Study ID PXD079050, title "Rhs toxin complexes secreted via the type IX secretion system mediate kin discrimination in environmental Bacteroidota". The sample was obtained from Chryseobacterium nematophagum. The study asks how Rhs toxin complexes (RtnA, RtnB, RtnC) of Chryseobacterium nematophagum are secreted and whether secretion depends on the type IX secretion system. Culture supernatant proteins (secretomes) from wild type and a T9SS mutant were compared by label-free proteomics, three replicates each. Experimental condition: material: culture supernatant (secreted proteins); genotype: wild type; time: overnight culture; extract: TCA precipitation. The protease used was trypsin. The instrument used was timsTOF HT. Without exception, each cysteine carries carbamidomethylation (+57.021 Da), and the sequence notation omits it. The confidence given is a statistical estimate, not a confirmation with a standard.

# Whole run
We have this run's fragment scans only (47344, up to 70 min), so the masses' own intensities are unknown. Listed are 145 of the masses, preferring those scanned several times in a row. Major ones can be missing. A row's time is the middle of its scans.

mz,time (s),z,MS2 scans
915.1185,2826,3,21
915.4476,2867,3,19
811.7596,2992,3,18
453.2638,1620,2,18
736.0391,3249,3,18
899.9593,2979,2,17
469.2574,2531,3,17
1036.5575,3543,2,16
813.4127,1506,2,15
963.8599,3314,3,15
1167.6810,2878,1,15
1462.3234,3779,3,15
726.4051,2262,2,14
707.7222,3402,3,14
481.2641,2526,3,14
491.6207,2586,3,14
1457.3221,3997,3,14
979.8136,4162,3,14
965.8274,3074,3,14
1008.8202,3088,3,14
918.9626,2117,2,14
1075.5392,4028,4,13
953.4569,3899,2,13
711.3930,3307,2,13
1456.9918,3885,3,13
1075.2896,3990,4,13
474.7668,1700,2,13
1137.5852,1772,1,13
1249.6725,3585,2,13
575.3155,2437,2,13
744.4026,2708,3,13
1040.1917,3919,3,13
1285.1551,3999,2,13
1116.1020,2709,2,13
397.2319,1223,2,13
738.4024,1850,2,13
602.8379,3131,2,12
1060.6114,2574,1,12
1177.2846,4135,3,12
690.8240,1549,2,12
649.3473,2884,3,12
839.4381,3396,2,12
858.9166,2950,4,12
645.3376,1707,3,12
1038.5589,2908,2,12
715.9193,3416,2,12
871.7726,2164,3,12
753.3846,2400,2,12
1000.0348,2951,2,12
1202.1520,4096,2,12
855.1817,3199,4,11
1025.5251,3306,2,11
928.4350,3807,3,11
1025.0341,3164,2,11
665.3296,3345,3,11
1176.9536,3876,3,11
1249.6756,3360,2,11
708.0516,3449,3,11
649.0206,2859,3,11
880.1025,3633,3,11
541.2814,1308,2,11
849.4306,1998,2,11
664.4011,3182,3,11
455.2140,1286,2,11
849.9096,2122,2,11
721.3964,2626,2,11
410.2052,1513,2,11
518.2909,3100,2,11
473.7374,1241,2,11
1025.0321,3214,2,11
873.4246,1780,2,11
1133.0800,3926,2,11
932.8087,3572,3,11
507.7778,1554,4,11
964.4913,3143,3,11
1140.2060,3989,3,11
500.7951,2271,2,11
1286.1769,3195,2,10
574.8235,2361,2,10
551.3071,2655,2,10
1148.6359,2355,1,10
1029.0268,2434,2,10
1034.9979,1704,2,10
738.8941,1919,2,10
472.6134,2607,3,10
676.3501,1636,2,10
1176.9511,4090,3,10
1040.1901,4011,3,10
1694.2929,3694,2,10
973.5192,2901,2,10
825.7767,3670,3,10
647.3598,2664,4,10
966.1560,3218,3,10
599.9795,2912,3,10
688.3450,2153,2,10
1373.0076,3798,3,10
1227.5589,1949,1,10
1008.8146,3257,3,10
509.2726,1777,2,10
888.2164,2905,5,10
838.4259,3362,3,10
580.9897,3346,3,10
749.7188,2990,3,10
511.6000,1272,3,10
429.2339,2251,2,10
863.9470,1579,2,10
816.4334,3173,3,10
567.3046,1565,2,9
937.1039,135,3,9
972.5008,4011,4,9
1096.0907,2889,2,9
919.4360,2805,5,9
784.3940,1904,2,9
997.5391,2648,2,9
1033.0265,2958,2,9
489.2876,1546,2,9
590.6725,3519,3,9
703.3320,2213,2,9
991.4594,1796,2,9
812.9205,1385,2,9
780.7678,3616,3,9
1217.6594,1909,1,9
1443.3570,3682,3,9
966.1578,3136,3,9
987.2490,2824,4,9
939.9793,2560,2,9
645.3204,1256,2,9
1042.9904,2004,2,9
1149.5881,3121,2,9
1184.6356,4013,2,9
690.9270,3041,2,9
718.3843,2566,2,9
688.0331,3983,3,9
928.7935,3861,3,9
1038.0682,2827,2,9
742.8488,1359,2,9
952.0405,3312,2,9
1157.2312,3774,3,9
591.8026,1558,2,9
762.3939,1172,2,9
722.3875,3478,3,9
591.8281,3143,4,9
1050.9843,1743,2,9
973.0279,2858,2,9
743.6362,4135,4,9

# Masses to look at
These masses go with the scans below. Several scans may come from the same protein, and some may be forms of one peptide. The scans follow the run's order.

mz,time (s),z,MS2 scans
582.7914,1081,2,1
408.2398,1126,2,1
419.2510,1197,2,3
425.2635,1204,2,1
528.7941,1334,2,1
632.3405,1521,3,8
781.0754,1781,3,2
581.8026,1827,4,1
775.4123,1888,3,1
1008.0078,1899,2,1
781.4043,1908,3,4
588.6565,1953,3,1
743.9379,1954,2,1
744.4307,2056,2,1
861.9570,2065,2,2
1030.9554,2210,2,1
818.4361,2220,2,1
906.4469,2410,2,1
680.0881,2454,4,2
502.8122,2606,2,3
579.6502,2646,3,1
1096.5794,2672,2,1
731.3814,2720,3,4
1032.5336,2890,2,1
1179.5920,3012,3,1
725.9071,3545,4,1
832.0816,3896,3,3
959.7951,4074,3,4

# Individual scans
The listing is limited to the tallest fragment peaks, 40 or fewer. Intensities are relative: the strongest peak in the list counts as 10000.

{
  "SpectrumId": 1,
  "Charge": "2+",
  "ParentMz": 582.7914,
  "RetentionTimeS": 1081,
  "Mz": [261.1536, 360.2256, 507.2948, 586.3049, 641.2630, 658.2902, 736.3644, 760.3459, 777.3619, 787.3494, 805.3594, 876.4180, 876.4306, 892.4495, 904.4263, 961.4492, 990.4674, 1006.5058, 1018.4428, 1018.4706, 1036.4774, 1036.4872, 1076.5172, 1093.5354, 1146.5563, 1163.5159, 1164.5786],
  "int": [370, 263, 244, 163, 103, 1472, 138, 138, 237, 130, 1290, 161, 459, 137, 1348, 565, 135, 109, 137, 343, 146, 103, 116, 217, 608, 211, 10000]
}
Proposed sequence: ASNRNDFVGGK
Confidence: 99%
From: SusD/RagB family nutrient-binding outer membrane lipoprotein (D1632_16905, A0A3M7L8W0)
Identified fragments: {"261.1536": "y3", "360.2256": "y4", "507.2948": "y5", "641.2630": "b6-NH3", "658.2902": "b6", "736.3644": "y7", "777.3619": "a7", "787.3494": "b7-H2O", "805.3594": "b7", "876.4306": "a8", "904.4263": "b8", "961.4492": "b9", "1006.5058": "y9", "1018.4706": "b10", "1076.5172": "y10-NH3", "1093.5354": "y10", "1164.5786": "parent"}

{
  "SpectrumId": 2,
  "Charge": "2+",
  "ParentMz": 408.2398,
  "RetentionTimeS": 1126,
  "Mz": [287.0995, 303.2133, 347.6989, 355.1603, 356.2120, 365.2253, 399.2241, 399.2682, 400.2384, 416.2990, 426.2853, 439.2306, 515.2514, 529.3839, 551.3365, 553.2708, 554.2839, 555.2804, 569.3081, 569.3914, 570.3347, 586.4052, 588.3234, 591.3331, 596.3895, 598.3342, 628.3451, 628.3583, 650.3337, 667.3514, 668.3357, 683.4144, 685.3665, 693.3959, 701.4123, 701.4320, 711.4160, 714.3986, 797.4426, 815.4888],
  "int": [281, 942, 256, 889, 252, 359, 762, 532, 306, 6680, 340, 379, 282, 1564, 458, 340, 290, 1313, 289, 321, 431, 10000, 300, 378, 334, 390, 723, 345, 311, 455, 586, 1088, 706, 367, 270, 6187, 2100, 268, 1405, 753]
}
Proposed sequence: none found

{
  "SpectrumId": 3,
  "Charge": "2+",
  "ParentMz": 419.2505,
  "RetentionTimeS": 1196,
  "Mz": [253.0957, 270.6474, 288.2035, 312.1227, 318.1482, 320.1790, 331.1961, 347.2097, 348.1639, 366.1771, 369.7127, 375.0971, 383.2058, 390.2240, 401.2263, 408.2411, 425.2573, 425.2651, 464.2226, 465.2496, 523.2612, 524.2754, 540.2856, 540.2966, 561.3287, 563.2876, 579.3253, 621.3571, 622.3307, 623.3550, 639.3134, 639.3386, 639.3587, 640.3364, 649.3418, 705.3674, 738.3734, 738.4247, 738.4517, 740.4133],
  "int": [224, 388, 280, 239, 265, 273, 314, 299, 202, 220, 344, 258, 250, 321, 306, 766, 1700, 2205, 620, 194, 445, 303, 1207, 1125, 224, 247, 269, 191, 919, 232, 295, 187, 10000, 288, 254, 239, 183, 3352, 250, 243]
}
Proposed sequence: VVVDHIR
Confidence: 99%
From: Alanine--tRNA ligase (alaS, A0A3M7LAR5)
Identified fragments: {"270.6474": "y4²⁺", "288.2035": "y2", "320.1790": "y5²⁺", "366.1771": "internal-DHI", "369.7127": "y6²⁺", "408.2411": "y3-NH3", "425.2651": "y3", "523.2612": "y4-NH3", "540.2856": "y4", "621.3571": "y5-H2O", "622.3307": "y5-NH3", "639.3587": "y5", "738.4247": "y6"}

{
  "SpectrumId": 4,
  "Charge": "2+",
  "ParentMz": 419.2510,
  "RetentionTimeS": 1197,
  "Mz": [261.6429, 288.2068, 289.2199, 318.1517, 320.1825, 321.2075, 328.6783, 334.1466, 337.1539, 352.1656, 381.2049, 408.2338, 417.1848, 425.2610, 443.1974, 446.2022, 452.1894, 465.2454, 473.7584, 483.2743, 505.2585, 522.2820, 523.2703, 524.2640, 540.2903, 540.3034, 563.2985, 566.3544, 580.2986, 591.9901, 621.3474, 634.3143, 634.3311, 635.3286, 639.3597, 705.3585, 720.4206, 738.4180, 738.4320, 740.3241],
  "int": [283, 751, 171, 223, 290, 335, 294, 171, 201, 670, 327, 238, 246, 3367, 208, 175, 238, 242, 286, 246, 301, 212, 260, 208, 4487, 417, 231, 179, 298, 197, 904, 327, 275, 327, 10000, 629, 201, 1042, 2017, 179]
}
Same precursor as scan 3 and at about the same time. The peaks in common include scan 3's y2, y3, y4, y5, y5²⁺ and y6.
Proposed sequence: VVVDHIR
Confidence: 99%
From: Alanine--tRNA ligase (alaS, A0A3M7LAR5)
Identified fragments: {"261.6429": "y4-H2O²⁺", "288.2068": "y2", "320.1825": "y5²⁺", "352.1656": "internal-VDH", "408.2338": "y3-NH3", "425.2610": "y3", "465.2454": "internal-VDHI", "522.2820": "y4-H2O", "523.2703": "y4-NH3", "540.2903": "y4", "621.3474": "y5-H2O", "639.3597": "y5", "720.4206": "y6-H2O", "738.4320": "y6"}

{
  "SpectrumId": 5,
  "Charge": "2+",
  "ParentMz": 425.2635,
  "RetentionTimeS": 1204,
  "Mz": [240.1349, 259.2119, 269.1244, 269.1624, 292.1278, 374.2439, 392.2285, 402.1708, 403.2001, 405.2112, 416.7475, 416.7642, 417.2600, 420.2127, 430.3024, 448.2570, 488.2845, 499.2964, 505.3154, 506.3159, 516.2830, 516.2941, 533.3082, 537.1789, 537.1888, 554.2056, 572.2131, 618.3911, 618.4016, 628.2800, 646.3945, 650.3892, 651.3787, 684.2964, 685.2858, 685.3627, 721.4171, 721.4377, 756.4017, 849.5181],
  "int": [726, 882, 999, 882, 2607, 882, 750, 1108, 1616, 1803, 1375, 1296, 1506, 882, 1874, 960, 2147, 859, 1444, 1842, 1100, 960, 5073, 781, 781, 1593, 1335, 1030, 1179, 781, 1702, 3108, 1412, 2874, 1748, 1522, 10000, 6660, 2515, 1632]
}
Proposed sequence: KAGYIIGK
Confidence: 99%
From: Uncharacterized protein (D1632_17825, A0A3M7L9M0)
Identified fragments: {"240.1349": "b3-NH3", "292.1278": "internal-AGY", "403.2001": "b4-NH3", "405.2112": "internal-AGYI", "416.7475": "parent-NH3²⁺", "430.3024": "y4", "505.3154": "a5", "516.2830": "b5-NH3", "533.3082": "b5", "618.4016": "a6", "646.3945": "b6", "650.3892": "y6", "721.4171": "y7", "849.5181": "parent"}

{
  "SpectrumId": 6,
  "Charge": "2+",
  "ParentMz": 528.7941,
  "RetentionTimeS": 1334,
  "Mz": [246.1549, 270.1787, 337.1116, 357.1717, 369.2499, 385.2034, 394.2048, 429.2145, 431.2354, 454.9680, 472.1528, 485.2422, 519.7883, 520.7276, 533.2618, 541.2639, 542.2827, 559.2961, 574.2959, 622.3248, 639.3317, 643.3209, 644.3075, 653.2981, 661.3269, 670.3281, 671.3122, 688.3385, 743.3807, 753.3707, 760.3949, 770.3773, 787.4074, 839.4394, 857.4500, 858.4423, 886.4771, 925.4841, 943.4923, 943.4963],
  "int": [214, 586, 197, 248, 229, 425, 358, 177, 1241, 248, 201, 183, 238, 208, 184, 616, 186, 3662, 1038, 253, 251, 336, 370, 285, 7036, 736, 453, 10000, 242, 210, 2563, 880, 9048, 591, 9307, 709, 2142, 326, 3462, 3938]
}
Proposed sequence: IGVVEQNAAR
Confidence: 99%
From: Multifunctional fusion protein (fabZ, A0A3M7LD04)
Identified fragments: {"246.1549": "y2", "270.1787": "b3", "369.2499": "b4", "385.2034": "y7-H2O²⁺", "394.2048": "y7²⁺", "431.2354": "y4", "519.7883": "parent-H2O²⁺", "559.2961": "y5", "670.3281": "y6-H2O", "671.3122": "y6-NH3", "688.3385": "y6", "770.3773": "y7-NH3", "787.4074": "y7", "886.4771": "y8", "925.4841": "y9-H2O", "943.4963": "y9"}

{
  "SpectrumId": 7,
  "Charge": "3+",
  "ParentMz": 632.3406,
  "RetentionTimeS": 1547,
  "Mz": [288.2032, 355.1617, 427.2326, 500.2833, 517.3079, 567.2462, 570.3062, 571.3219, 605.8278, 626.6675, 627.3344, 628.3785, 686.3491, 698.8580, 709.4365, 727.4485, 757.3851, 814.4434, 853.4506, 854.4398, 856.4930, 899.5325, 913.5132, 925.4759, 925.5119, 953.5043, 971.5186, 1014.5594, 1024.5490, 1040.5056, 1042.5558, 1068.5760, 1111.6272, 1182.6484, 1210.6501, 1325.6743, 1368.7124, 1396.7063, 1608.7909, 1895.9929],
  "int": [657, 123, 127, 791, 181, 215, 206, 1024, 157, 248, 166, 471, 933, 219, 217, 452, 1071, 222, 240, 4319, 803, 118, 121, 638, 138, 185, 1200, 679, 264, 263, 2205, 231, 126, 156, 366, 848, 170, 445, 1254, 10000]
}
Proposed sequence: unidentified
Seems to contain ions of: IRTEKVENAPADAPNIR, 3+, precursor 632.01. Ions: y2 288.2032, b4 500.2833, b5 628.3785, b6 727.4485, y8 853.4506, b7 856.4930

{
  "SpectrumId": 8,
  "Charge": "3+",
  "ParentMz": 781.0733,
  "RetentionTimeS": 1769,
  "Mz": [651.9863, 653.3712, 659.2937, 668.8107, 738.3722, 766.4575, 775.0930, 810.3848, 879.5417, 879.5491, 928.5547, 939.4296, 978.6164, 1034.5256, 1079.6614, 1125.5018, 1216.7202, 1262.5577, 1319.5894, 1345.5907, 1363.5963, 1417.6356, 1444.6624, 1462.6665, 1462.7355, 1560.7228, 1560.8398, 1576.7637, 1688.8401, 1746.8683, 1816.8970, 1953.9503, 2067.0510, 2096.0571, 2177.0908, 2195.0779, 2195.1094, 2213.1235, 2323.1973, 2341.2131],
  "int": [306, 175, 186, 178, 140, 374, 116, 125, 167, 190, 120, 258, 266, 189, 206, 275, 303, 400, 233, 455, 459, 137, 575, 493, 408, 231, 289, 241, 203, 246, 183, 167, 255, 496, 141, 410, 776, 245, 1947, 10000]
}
Proposed sequence: QTVDHITLDFDQFKKHIQK
Confidence: 90%
From: Nuclear transport factor 2 family protein (D1631_05850, A0A3M7TDX1)
Identified fragments: {"775.0930": "parent-H2O³⁺", "928.5547": "y7", "1560.7228": "b13", "1688.8401": "b14", "1816.8970": "b15", "1953.9503": "b16", "2067.0510": "b17", "2177.0908": "b18-H2O", "2195.1094": "b18", "2213.1235": "y18", "2341.2131": "parent"}

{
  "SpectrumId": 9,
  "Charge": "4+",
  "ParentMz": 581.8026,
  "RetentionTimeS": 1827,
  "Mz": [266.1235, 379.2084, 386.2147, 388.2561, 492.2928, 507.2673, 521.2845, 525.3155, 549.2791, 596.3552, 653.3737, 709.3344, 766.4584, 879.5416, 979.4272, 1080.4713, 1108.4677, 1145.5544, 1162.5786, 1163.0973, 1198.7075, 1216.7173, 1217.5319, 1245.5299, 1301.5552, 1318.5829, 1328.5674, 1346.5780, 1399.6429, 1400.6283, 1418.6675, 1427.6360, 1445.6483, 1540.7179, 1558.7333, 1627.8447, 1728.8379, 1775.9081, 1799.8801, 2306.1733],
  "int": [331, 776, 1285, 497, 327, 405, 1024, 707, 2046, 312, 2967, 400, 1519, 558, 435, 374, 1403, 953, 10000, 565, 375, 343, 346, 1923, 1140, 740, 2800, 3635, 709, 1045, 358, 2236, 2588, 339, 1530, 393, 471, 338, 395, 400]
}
Proposed sequence: [-17.0265]-QTVDHITLDFDQFKKHIQK
Confidence: 60%
Not ruled out: anything else (prob. 40%)
From: Nuclear transport factor 2 family protein (D1631_05850, A0A3M7TDX1), if the peptide is right
Identified fragments: {"388.2561": "y3", "525.3155": "y4", "1799.8801": "b15"}

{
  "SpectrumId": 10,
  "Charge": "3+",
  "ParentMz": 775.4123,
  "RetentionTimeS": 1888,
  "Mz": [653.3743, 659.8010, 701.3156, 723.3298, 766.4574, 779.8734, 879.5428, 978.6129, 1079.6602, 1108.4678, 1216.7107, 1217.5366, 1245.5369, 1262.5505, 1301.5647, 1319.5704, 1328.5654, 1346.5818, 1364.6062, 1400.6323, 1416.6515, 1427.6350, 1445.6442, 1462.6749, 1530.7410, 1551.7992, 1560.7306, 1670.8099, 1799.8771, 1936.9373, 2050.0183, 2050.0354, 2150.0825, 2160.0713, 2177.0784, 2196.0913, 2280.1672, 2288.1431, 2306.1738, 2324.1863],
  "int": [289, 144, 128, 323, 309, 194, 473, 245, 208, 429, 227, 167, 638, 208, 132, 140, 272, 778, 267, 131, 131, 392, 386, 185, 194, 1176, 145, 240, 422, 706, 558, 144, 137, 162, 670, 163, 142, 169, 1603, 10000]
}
Compared with scan 8, the neutral mass is about 16.98 Da lighter. Shifted by that mass: that scan's b15 to 1799.8771, b16 to 1936.9373, b17 to 2050.0354.
Proposed sequence: [-17.0265]-QTVDHITLDFDQFKKHIQK
Confidence: 60%
Not ruled out: anything else (prob. 40%)
From: Nuclear transport factor 2 family protein (D1631_05850, A0A3M7TDX1), if the peptide is right
Identified fragments: {"1799.8771": "b15", "1936.9373": "b16", "2050.0354": "b17", "2160.0713": "b18-H2O"}

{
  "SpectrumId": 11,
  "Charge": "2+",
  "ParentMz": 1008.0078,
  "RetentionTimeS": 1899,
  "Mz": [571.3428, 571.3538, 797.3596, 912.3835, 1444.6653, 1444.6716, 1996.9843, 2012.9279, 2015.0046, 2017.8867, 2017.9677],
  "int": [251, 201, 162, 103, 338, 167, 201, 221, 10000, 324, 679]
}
Proposed sequence: SLEKLPAQHVDTGMGFER
Confidence: 60%
Not ruled out: anything else (prob. 40%)
From: Alanine--tRNA ligase (alaS, A0A3M7LAR5), if the peptide is right
Identified fragments: {"571.3428": "b5", "797.3596": "y7", "912.3835": "y8", "1444.6653": "y13", "2015.0046": "parent"}

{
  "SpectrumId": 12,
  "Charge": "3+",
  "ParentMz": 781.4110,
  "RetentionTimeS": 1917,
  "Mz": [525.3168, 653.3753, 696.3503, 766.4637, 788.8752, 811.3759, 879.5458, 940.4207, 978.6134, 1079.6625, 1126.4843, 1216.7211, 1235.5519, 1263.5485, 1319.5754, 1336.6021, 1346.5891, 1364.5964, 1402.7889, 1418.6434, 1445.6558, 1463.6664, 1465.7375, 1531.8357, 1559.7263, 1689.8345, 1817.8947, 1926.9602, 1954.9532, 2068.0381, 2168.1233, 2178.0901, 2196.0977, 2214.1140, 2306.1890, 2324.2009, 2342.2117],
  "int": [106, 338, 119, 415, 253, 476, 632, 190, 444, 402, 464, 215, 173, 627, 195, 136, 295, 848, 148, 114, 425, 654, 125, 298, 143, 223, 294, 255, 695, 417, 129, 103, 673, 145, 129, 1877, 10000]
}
Proposed sequence: QTVDHITLDFDQ[+0.9840]FKKHIQK
Confidence: 15%
Not ruled out: QTVDHITLDFDQFKKHIQK with an M+1 precursor (prob. 10%); Q[+0.9840]TVDHITLDFDQFKKHIQK (prob. 10%); LNQTIYKSNYTFSKEIHQK (prob. 5%); anything else (prob. 60%)
From: Nuclear transport factor 2 family protein (D1631_05850, A0A3M7TDX1), if the peptide is right
Identified fragments (first sequence): {"525.3168": "y4", "1817.8947": "b15", "1926.9602": "a16", "1954.9532": "b16", "2068.0381": "b17", "2178.0901": "b18-H2O", "2196.0977": "b18", "2342.2117": "parent"}

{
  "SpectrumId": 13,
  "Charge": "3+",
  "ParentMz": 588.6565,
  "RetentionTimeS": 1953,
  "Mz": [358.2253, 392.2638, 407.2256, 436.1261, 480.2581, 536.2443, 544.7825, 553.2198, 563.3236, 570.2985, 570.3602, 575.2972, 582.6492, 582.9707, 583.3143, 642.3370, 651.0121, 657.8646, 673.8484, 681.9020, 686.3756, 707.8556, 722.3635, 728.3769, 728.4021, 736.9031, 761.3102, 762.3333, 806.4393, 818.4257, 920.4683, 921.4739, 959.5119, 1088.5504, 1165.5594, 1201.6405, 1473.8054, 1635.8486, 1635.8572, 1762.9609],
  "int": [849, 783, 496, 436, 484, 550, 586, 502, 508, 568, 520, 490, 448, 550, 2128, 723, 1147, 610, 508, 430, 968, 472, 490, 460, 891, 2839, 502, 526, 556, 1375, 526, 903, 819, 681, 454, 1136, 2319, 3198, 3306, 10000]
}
Proposed sequence: KYTGILEDEKDIAIR
Confidence: 99%
From: Alanine--tRNA ligase (alaS, A0A3M7LAR5)
Identified fragments: {"358.2253": "y6²⁺", "480.2581": "y8²⁺", "544.7825": "y9²⁺", "563.3236": "b5", "582.6492": "parent-H2O³⁺", "582.9707": "parent-NH3³⁺", "657.8646": "y11²⁺", "686.3756": "y12²⁺", "728.3769": "y13-NH3²⁺", "736.9031": "y13²⁺", "818.4257": "y14²⁺", "920.4683": "b8", "959.5119": "y8", "1088.5504": "y9", "1201.6405": "y10", "1635.8572": "y14"}

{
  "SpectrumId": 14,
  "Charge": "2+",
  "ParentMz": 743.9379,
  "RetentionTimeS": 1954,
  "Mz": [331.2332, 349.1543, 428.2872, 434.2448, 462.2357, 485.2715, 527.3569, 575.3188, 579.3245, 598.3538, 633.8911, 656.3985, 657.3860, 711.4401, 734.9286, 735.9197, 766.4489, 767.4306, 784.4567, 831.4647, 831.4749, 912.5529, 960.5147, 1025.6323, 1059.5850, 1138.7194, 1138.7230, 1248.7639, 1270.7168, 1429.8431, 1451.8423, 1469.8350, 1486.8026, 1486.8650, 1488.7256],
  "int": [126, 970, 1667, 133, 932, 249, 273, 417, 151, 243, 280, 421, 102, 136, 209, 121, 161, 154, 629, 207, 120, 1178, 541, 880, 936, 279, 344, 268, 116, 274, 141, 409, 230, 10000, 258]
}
Proposed sequence: GYQIIKQEVPLAK
Confidence: 99%
From: Uncharacterized protein (D1632_17825, A0A3M7L9M0)
Identified fragments: {"331.2332": "y3", "349.1543": "b3", "428.2872": "y4", "462.2357": "b4", "485.2715": "internal-KQEV", "527.3569": "y5", "575.3188": "b5", "633.8911": "y11²⁺", "656.3985": "y6", "734.9286": "parent-H2O²⁺", "766.4489": "y7-H2O", "767.4306": "y7-NH3", "784.4567": "y7", "831.4749": "b7", "912.5529": "y8", "960.5147": "b8", "1025.6323": "y9", "1059.5850": "b9", "1138.7194": "y10", "1248.7639": "y11-H2O", "1429.8431": "y12", "1486.8650": "parent"}

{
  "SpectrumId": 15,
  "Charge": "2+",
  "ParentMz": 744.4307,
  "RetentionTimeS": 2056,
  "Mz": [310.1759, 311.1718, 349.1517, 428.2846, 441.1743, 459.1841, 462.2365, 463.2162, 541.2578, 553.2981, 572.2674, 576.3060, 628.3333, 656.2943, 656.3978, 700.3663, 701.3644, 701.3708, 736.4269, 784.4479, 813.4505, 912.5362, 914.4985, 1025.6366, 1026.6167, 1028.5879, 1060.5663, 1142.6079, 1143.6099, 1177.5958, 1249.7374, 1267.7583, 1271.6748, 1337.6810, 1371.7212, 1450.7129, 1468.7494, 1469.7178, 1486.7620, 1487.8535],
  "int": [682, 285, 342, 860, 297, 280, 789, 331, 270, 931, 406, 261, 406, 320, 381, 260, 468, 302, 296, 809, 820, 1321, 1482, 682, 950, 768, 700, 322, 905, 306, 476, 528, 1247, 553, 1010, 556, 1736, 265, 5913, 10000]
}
Relative to scan 14, the neutral mass is about 0.99 Da heavier. Recurring here: scan 14's y4, y6, y7, y8 and y9. Shifted by that mass: scan 14's b4 to 463.2162, b5 to 576.3060, b9 to 1060.5663.
Proposed sequence: GYQ[+0.9840]IIKQEVPLAK
Confidence: 70%
Not ruled out: anything else (prob. 30%)
From: Uncharacterized protein (D1632_17825, A0A3M7L9M0), if the peptide is right
Identified fragments: {"428.2846": "y4", "463.2162": "b4", "576.3060": "b5", "656.3978": "y6", "784.4479": "y7", "912.5362": "y8", "1025.6366": "y9", "1060.5663": "b9", "1249.7374": "y11-H2O", "1267.7583": "y11"}

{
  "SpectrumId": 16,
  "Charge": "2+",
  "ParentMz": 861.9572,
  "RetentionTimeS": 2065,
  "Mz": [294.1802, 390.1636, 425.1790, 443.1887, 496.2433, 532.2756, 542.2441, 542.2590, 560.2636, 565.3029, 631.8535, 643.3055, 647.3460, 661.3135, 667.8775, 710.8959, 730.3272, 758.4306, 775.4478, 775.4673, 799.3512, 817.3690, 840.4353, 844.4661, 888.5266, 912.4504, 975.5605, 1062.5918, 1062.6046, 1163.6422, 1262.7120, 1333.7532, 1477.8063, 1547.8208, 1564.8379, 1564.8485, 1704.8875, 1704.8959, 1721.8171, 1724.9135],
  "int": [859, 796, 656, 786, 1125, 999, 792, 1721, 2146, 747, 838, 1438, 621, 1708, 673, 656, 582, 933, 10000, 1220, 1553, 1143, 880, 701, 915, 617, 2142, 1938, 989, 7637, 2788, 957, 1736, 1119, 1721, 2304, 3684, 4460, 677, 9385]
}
Proposed sequence: GTSGSAVTSSIPLRDFK
Confidence: 75%
Not ruled out: anything else (prob. 25%)
Identified fragments: {"294.1802": "y2", "390.1636": "b5", "443.1887": "b6-H2O", "532.2756": "a7", "542.2590": "b7-H2O", "560.2636": "b7", "565.3029": "y4", "631.8535": "y11²⁺", "643.3055": "b8-H2O", "661.3135": "b8", "710.8959": "y13²⁺", "730.3272": "b9-H2O", "758.4306": "y6-NH3", "775.4478": "y6", "817.3690": "b10-H2O", "888.5266": "y7", "975.5605": "y8", "1062.5918": "y9", "1163.6422": "y10", "1262.7120": "y11", "1333.7532": "y12", "1477.8063": "y14", "1547.8208": "y15-NH3", "1564.8379": "y15"}

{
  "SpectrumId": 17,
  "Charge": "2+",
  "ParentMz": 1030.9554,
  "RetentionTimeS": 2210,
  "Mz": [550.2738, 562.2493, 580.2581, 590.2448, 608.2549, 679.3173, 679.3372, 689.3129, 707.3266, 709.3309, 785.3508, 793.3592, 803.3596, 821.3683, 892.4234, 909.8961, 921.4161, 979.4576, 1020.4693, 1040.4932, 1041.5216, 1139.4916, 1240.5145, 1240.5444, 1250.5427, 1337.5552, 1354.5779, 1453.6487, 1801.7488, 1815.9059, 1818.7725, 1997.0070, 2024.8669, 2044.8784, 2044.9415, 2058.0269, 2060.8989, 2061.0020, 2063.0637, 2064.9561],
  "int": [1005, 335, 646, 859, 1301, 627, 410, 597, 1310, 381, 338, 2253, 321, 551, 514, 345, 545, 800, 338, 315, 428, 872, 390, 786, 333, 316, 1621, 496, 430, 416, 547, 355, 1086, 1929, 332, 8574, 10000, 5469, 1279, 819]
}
Proposed sequence: ELSDYVNTCSVNENNFR
Confidence: 99%
From: SusD/RagB family nutrient-binding outer membrane lipoprotein (D1632_16905, A0A3M7L8W0)
Identified fragments: {"550.2738": "y4", "580.2581": "a5", "590.2448": "b5-H2O", "608.2549": "b5", "679.3173": "y5", "689.3129": "b6-H2O", "707.3266": "b6", "793.3592": "y6", "803.3596": "b7-H2O", "821.3683": "b7", "892.4234": "y7", "909.8961": "y15²⁺", "979.4576": "y8", "1139.4916": "y9", "1240.5444": "y10", "1250.5427": "b11-H2O", "1337.5552": "y11-NH3", "1354.5779": "y11", "1453.6487": "y12", "1801.7488": "y15-NH3", "1818.7725": "y15", "2060.8989": "parent"}

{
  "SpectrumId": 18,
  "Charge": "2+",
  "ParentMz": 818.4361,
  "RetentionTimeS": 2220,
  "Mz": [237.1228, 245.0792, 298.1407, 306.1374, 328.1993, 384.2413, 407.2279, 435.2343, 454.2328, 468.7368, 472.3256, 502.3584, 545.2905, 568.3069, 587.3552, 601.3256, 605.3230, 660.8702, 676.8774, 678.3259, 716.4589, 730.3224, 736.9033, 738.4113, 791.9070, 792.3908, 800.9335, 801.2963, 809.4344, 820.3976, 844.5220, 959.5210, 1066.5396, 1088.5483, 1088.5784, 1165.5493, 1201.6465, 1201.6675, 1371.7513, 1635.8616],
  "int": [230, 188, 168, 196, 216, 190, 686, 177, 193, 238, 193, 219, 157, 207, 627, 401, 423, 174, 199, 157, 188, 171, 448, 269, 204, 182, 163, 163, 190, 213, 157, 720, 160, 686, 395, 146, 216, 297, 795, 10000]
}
Compared with scan 13, this peptide measures about 128.09 Da lighter. The peaks in common include that scan's y8, y10 and y13²⁺.
Proposed sequence: YTGILEDEKDIAIR
Confidence: 99%
From: Alanine--tRNA ligase (alaS, A0A3M7LAR5)
Identified fragments: {"237.1228": "a2", "472.3256": "y4", "587.3552": "y5", "601.3256": "y10²⁺", "736.9033": "y13²⁺", "809.4344": "parent-H2O²⁺", "959.5210": "y8", "1201.6465": "y10", "1371.7513": "y12", "1635.8616": "parent"}

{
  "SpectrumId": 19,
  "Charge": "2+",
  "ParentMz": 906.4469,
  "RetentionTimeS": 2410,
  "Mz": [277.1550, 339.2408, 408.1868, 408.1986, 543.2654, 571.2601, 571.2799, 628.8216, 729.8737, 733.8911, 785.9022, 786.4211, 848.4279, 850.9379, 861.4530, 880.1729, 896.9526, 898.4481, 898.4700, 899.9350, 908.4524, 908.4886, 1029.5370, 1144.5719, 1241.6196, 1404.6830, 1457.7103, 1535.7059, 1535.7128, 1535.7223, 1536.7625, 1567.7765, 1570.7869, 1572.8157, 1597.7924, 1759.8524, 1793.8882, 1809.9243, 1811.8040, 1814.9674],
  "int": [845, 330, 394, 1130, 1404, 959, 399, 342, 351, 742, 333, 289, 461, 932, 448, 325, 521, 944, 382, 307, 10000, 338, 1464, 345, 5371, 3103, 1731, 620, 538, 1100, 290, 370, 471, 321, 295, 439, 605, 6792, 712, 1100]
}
Proposed sequence: IYMYRFRPDYEMK
Confidence: 40%
Not ruled out: YIMYPNPATETVHFK with an M+1 precursor (prob. 30%); anything else (prob. 30%)
From: Urocanate hydratase (hutU, A0A3M7TKG7), if the peptide is right
Identified fragments (first sequence): {"277.1550": "b2", "408.1986": "b3", "543.2654": "y8²⁺", "571.2601": "b4", "1241.6196": "y9", "1404.6830": "y10", "1535.7128": "y11"}

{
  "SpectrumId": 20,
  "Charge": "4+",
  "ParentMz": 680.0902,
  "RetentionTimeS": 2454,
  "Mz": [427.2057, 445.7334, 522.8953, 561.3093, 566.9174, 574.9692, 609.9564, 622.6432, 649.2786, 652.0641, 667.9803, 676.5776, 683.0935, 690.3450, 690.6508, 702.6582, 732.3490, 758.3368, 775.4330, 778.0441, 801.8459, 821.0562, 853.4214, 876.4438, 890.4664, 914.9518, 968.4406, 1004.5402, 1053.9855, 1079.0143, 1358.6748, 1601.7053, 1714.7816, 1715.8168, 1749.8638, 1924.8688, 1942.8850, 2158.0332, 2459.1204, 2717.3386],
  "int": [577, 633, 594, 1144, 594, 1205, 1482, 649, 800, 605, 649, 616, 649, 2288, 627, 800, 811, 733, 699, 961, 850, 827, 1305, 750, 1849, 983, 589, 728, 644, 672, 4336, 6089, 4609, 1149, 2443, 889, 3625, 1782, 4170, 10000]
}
Proposed sequence: LKQELYDIISHHSGQDYEWVEK
Confidence: 90%
From: ATP-dependent Clp protease proteolytic subunit (clpP, A0A3M7L7G1)
Identified fragments: {"427.2057": "y6²⁺", "445.7334": "b7²⁺", "561.3093": "y4", "609.9564": "y15³⁺", "690.3450": "y5", "702.6582": "y17³⁺", "775.4330": "b6", "853.4214": "y6", "890.4664": "b7", "968.4406": "y7", "1079.0143": "b18²⁺", "1601.7053": "y13", "1714.7816": "y14", "1749.8638": "b15", "1924.8688": "y16-H2O", "1942.8850": "y16", "2459.1204": "y20-NH3"}

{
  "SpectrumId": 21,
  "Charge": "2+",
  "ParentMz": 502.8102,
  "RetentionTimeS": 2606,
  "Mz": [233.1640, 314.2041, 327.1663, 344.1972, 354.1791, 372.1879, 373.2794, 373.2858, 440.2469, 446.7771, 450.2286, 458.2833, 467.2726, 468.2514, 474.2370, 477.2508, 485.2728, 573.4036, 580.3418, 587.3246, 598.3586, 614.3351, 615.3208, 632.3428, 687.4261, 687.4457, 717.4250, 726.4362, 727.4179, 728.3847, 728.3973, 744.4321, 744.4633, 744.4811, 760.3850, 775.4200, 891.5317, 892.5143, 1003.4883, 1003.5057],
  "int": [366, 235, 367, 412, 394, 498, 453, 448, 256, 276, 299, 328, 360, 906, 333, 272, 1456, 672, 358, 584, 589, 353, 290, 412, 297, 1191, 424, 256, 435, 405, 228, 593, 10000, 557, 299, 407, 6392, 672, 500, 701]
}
Proposed sequence: IFGNSLLLK
Confidence: 99%
From: SusD/RagB family nutrient-binding outer membrane lipoprotein (D1632_16905, A0A3M7L8W0)
Identified fragments: {"233.1640": "a2", "372.1879": "internal-GNSL", "373.2794": "y3", "573.4036": "y5", "614.3351": "b6-H2O", "615.3208": "b6-NH3", "632.3428": "b6", "687.4457": "y6", "727.4179": "b7-H2O", "728.3973": "b7-NH3", "744.4633": "y7", "891.5317": "y8"}

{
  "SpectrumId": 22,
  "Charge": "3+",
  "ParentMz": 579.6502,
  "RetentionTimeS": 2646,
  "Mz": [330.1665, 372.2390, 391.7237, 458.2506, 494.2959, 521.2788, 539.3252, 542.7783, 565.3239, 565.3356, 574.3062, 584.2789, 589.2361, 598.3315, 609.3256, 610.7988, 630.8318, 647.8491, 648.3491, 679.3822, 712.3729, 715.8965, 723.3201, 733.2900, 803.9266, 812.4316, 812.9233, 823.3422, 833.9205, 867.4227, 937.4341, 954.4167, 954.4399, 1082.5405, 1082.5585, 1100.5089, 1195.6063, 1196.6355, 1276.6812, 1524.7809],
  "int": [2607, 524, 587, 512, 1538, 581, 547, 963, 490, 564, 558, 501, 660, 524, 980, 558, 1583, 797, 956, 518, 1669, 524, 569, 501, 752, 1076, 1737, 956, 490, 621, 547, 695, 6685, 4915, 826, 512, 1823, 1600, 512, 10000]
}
Proposed sequence: LVTEVIKSEEDSFLK
Confidence: 99%
From: Alanine--tRNA ligase (alaS, A0A3M7LAR5)
Identified fragments: {"330.1665": "internal-VTE", "494.2959": "y4", "609.3256": "y5", "647.8491": "y11²⁺", "648.3491": "y11²⁺ 13C", "712.3729": "y12²⁺", "803.9266": "y14-NH3²⁺", "812.4316": "y14²⁺", "867.4227": "y7", "954.4399": "y8", "1082.5405": "y9", "1195.6063": "y10", "1276.6812": "y11-H2O", "1524.7809": "y13"}

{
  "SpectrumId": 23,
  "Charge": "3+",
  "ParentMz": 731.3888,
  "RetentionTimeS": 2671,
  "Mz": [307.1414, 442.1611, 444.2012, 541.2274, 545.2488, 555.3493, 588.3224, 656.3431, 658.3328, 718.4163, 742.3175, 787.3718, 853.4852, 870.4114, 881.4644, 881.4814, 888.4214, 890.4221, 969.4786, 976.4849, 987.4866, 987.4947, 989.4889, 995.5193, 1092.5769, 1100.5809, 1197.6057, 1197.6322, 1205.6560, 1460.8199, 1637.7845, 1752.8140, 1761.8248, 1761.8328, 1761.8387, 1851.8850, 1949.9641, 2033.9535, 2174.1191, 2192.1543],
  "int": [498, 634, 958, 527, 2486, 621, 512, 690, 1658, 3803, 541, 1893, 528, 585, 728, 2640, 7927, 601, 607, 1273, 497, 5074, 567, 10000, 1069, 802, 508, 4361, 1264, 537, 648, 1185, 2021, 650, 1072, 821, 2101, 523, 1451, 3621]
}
Proposed sequence: KIVVDYYNPLVTEITHCK
Confidence: 99%
From: Enoyl-CoA hydratase (D1632_04580, A0A3M7LEN0)
Identified fragments: {"307.1414": "y2", "442.1611": "internal-DYY", "444.2012": "y3", "541.2274": "internal-VDYY", "545.2488": "y4", "555.3493": "b5", "656.3431": "y11²⁺", "658.3328": "y5", "718.4163": "b6", "787.3718": "y6", "853.4852": "a7", "870.4114": "y7-H2O", "881.4814": "b7", "888.4214": "y7", "969.4786": "y8-H2O", "987.4947": "y8", "995.5193": "b8", "1092.5769": "b9", "1100.5809": "y9", "1197.6322": "y10", "1205.6560": "b10", "1637.7845": "y13", "1752.8140": "y14", "1851.8850": "y15"}

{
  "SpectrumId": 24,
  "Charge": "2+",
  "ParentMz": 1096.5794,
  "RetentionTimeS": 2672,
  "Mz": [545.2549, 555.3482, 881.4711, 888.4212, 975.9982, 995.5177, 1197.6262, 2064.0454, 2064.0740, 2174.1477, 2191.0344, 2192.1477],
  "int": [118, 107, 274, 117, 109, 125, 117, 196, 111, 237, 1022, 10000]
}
Same neutral mass as scan 23, at another charge and at about the same time. Shared peaks include that scan's b5, b7, b8, y7 and y10.
Proposed sequence: KIVVDYYNPLVTEITHCK
Confidence: 90%
From: Enoyl-CoA hydratase (D1632_04580, A0A3M7LEN0)
Identified fragments: {"555.3482": "b5", "881.4711": "b7", "888.4212": "y7", "995.5177": "b8", "1197.6262": "y10", "2064.0454": "y17", "2192.1477": "parent"}

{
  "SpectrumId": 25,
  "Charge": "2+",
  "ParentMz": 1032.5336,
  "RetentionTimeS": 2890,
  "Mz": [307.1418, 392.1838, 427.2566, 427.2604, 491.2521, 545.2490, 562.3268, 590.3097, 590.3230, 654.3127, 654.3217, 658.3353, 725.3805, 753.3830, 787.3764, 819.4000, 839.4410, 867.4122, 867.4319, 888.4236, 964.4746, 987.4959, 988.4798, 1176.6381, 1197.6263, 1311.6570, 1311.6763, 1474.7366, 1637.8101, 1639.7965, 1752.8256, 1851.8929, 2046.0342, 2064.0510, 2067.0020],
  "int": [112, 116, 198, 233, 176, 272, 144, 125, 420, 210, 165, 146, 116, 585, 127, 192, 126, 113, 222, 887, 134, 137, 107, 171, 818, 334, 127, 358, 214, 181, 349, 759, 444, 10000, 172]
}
Compared with scan 24, this peptide measures about 128.09 Da lighter. Shared peaks include that scan's y7 and y10. Shifted by that mass: that scan's b5 to 427.2566 (b4 here), b7 to 753.3830 (b6 here), b8 to 867.4319 (b7 here).
Proposed sequence: IVVDYYNPLVTEITHCK
Confidence: 99%
From: Enoyl-CoA hydratase (D1632_04580, A0A3M7LEN0)
Identified fragments: {"307.1418": "y2", "427.2566": "b4", "545.2490": "y4", "562.3268": "a5", "590.3097": "y10-H2O²⁺", "590.3230": "b5", "658.3353": "y5", "753.3830": "b6", "787.3764": "y6", "819.4000": "y13²⁺", "867.4319": "b7", "888.4236": "y7", "964.4746": "b8", "987.4959": "y8", "1176.6381": "b10", "1197.6263": "y10", "1311.6763": "y11", "1474.7366": "y12", "1637.8101": "y13", "1752.8256": "y14", "1851.8929": "y15", "2064.0510": "parent"}

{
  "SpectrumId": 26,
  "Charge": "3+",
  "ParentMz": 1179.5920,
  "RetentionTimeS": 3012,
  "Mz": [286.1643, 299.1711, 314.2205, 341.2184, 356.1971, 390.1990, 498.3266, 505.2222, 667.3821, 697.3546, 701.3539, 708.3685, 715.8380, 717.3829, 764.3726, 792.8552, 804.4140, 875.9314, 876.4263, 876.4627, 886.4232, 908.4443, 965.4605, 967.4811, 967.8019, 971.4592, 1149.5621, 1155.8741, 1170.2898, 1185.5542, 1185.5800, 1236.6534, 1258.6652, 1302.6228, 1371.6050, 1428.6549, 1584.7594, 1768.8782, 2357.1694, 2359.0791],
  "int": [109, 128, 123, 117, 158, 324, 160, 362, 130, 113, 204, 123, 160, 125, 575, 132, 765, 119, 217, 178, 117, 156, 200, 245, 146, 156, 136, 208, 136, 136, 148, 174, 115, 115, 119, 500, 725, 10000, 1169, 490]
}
Proposed sequence: not identified

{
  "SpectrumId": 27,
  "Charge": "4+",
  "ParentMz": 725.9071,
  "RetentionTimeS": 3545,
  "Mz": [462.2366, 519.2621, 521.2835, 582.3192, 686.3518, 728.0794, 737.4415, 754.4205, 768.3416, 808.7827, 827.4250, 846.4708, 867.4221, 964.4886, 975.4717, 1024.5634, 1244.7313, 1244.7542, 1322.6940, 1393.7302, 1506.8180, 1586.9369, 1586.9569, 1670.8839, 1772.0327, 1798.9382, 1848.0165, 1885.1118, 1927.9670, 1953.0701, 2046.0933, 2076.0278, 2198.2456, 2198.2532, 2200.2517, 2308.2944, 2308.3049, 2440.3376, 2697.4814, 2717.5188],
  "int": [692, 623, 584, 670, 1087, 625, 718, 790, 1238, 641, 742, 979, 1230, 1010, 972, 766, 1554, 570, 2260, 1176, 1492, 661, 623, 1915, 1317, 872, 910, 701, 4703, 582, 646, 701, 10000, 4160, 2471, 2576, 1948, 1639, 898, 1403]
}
Proposed sequence: IAYLNQPESLNALTKPALAELKEFVK
Confidence: 90%
From: Enoyl-CoA hydratase (D1632_04580, A0A3M7LEN0)
Identified fragments: {"462.2366": "internal-AYLN", "686.3518": "b6-NH3", "737.4415": "y13²⁺", "1244.7313": "y11", "1586.9569": "y14", "1772.0327": "y16", "1885.1118": "y17", "2198.2456": "y20", "2308.2944": "y21-H2O", "2440.3376": "y22"}
Probably co-isolated: VFEEYLAGELGSLVYKDNK, 3+, precursor 725.37. Ions: y12 1322.6940, y13 1393.7302, y14 1506.8180, b16 1798.9382, y17 1927.9670

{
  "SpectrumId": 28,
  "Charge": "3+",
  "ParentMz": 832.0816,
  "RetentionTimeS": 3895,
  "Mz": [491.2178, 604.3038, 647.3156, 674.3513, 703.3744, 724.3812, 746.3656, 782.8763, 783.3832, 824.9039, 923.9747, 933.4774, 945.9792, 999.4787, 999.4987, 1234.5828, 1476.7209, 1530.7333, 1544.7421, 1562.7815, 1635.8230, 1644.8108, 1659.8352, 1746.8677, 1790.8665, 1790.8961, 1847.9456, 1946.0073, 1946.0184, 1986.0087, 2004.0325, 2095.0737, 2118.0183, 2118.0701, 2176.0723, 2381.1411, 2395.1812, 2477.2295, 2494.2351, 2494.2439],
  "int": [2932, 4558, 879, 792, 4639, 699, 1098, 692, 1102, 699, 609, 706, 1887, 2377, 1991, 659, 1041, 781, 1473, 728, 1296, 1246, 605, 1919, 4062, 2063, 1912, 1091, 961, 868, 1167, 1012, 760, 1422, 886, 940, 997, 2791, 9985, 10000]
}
Proposed sequence: unassigned

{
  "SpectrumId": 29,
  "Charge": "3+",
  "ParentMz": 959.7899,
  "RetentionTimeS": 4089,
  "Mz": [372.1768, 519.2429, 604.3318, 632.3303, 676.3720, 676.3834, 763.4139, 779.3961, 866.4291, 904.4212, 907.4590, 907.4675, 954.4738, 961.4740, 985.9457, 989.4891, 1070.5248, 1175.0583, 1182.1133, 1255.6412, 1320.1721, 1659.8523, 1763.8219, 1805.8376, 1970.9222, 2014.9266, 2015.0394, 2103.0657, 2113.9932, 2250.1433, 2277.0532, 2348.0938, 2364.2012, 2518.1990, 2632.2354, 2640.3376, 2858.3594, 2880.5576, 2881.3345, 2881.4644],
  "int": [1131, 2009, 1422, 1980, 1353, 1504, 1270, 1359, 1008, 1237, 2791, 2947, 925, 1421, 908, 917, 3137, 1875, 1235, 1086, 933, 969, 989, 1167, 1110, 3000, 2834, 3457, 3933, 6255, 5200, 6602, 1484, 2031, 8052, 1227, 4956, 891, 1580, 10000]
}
Proposed sequence: no confident match
Seems to contain ions of: MLNGLAYVSYHTNDNLYGSSPYGALR, 3+, precursor 959.46. Ions: y7 763.4139, y9 907.4590, y10 1070.5248, y18 2014.9266, y19 2113.9932, y20 2277.0532, y21 2348.0938, y23 2518.1990, y24 2632.2354

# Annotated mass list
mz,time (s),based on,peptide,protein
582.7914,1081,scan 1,ASNRNDFVGGK,SusD/RagB family nutrient-binding outer membrane lipoprotein (A0A3M7L8W0)
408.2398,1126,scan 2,unassigned,-
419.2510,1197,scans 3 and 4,VVVDHIR,alaS
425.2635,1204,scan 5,KAGYIIGK,Uncharacterized protein (A0A3M7L9M0)
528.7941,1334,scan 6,IGVVEQNAAR,fabZ
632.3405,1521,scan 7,unassigned,-
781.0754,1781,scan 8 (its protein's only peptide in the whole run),QTVDHITLDFDQFKKHIQK,Nuclear transport factor 2 family protein (A0A3M7TDX1) (rests on one peptide)
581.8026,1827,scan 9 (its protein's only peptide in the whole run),[-17.0265]-QTVDHITLDFDQFKKHIQK (uncertain),"Nuclear transport factor 2 family protein (A0A3M7TDX1), if the peptide is right (rests on one peptide)"
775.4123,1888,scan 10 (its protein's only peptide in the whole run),[-17.0265]-QTVDHITLDFDQFKKHIQK (uncertain),"Nuclear transport factor 2 family protein (A0A3M7TDX1), if the peptide is right (rests on one peptide)"
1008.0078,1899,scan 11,SLEKLPAQHVDTGMGFER (uncertain),"alaS, if the peptide is right"
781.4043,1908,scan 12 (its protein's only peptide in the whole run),QTVDHITLDFDQ[+0.9840]FKKHIQK (only a guess),"Nuclear transport factor 2 family protein (A0A3M7TDX1), if the peptide is right (rests on one peptide)"
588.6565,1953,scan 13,KYTGILEDEKDIAIR,alaS
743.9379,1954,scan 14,GYQIIKQEVPLAK,Uncharacterized protein (A0A3M7L9M0)
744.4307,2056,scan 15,GYQ[+0.9840]IIKQEVPLAK (uncertain),"Uncharacterized protein (A0A3M7L9M0), if the peptide is right"
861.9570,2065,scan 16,GTSGSAVTSSIPLRDFK (uncertain),-
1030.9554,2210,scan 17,ELSDYVNTCSVNENNFR,SusD/RagB family nutrient-binding outer membrane lipoprotein (A0A3M7L8W0)
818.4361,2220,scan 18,YTGILEDEKDIAIR,alaS
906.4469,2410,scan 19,IYMYRFRPDYEMK (only a guess),"hutU, if the peptide is right"
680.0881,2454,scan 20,LKQELYDIISHHSGQDYEWVEK,clpP
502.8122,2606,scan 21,IFGNSLLLK,SusD/RagB family nutrient-binding outer membrane lipoprotein (A0A3M7L8W0)
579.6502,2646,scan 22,LVTEVIKSEEDSFLK,alaS
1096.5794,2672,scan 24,KIVVDYYNPLVTEITHCK,Enoyl-CoA hydratase (A0A3M7LEN0)
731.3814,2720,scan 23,KIVVDYYNPLVTEITHCK,Enoyl-CoA hydratase (A0A3M7LEN0)
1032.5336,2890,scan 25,IVVDYYNPLVTEITHCK,Enoyl-CoA hydratase (A0A3M7LEN0)
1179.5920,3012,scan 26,unassigned,-
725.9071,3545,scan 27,IAYLNQPESLNALTKPALAELKEFVK,Enoyl-CoA hydratase (A0A3M7LEN0)
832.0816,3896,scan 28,unassigned,-
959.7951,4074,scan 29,unassigned,-

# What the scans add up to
- Scans 1, 17 and 21: 3 peptides of SusD/RagB family nutrient-binding outer membrane lipoprotein (D1632_16905, A0A3M7L8W0). These scans cover residues 44-60, 215-223 and 276-286 of its 482 residues.
- Scans 3, 4, 13, 18 and 22: 4 peptides of Alanine--tRNA ligase (alaS, A0A3M7LAR5). These scans cover residues 272-293 and 360-374 of its 867 residues. Scan 11 may belong here too.
- Scans 5 and 14: 2 peptides of Uncharacterized protein (D1632_17825, A0A3M7L9M0). These scans cover residues 83-95 and 156-163 of its 168 residues. Scan 15 may belong here too.
- Scans 23, 24, 25 and 27: 3 peptides of Enoyl-CoA hydratase (D1632_04580, A0A3M7LEN0). These scans cover residues 17-42 and 86-103 of its 266 residues.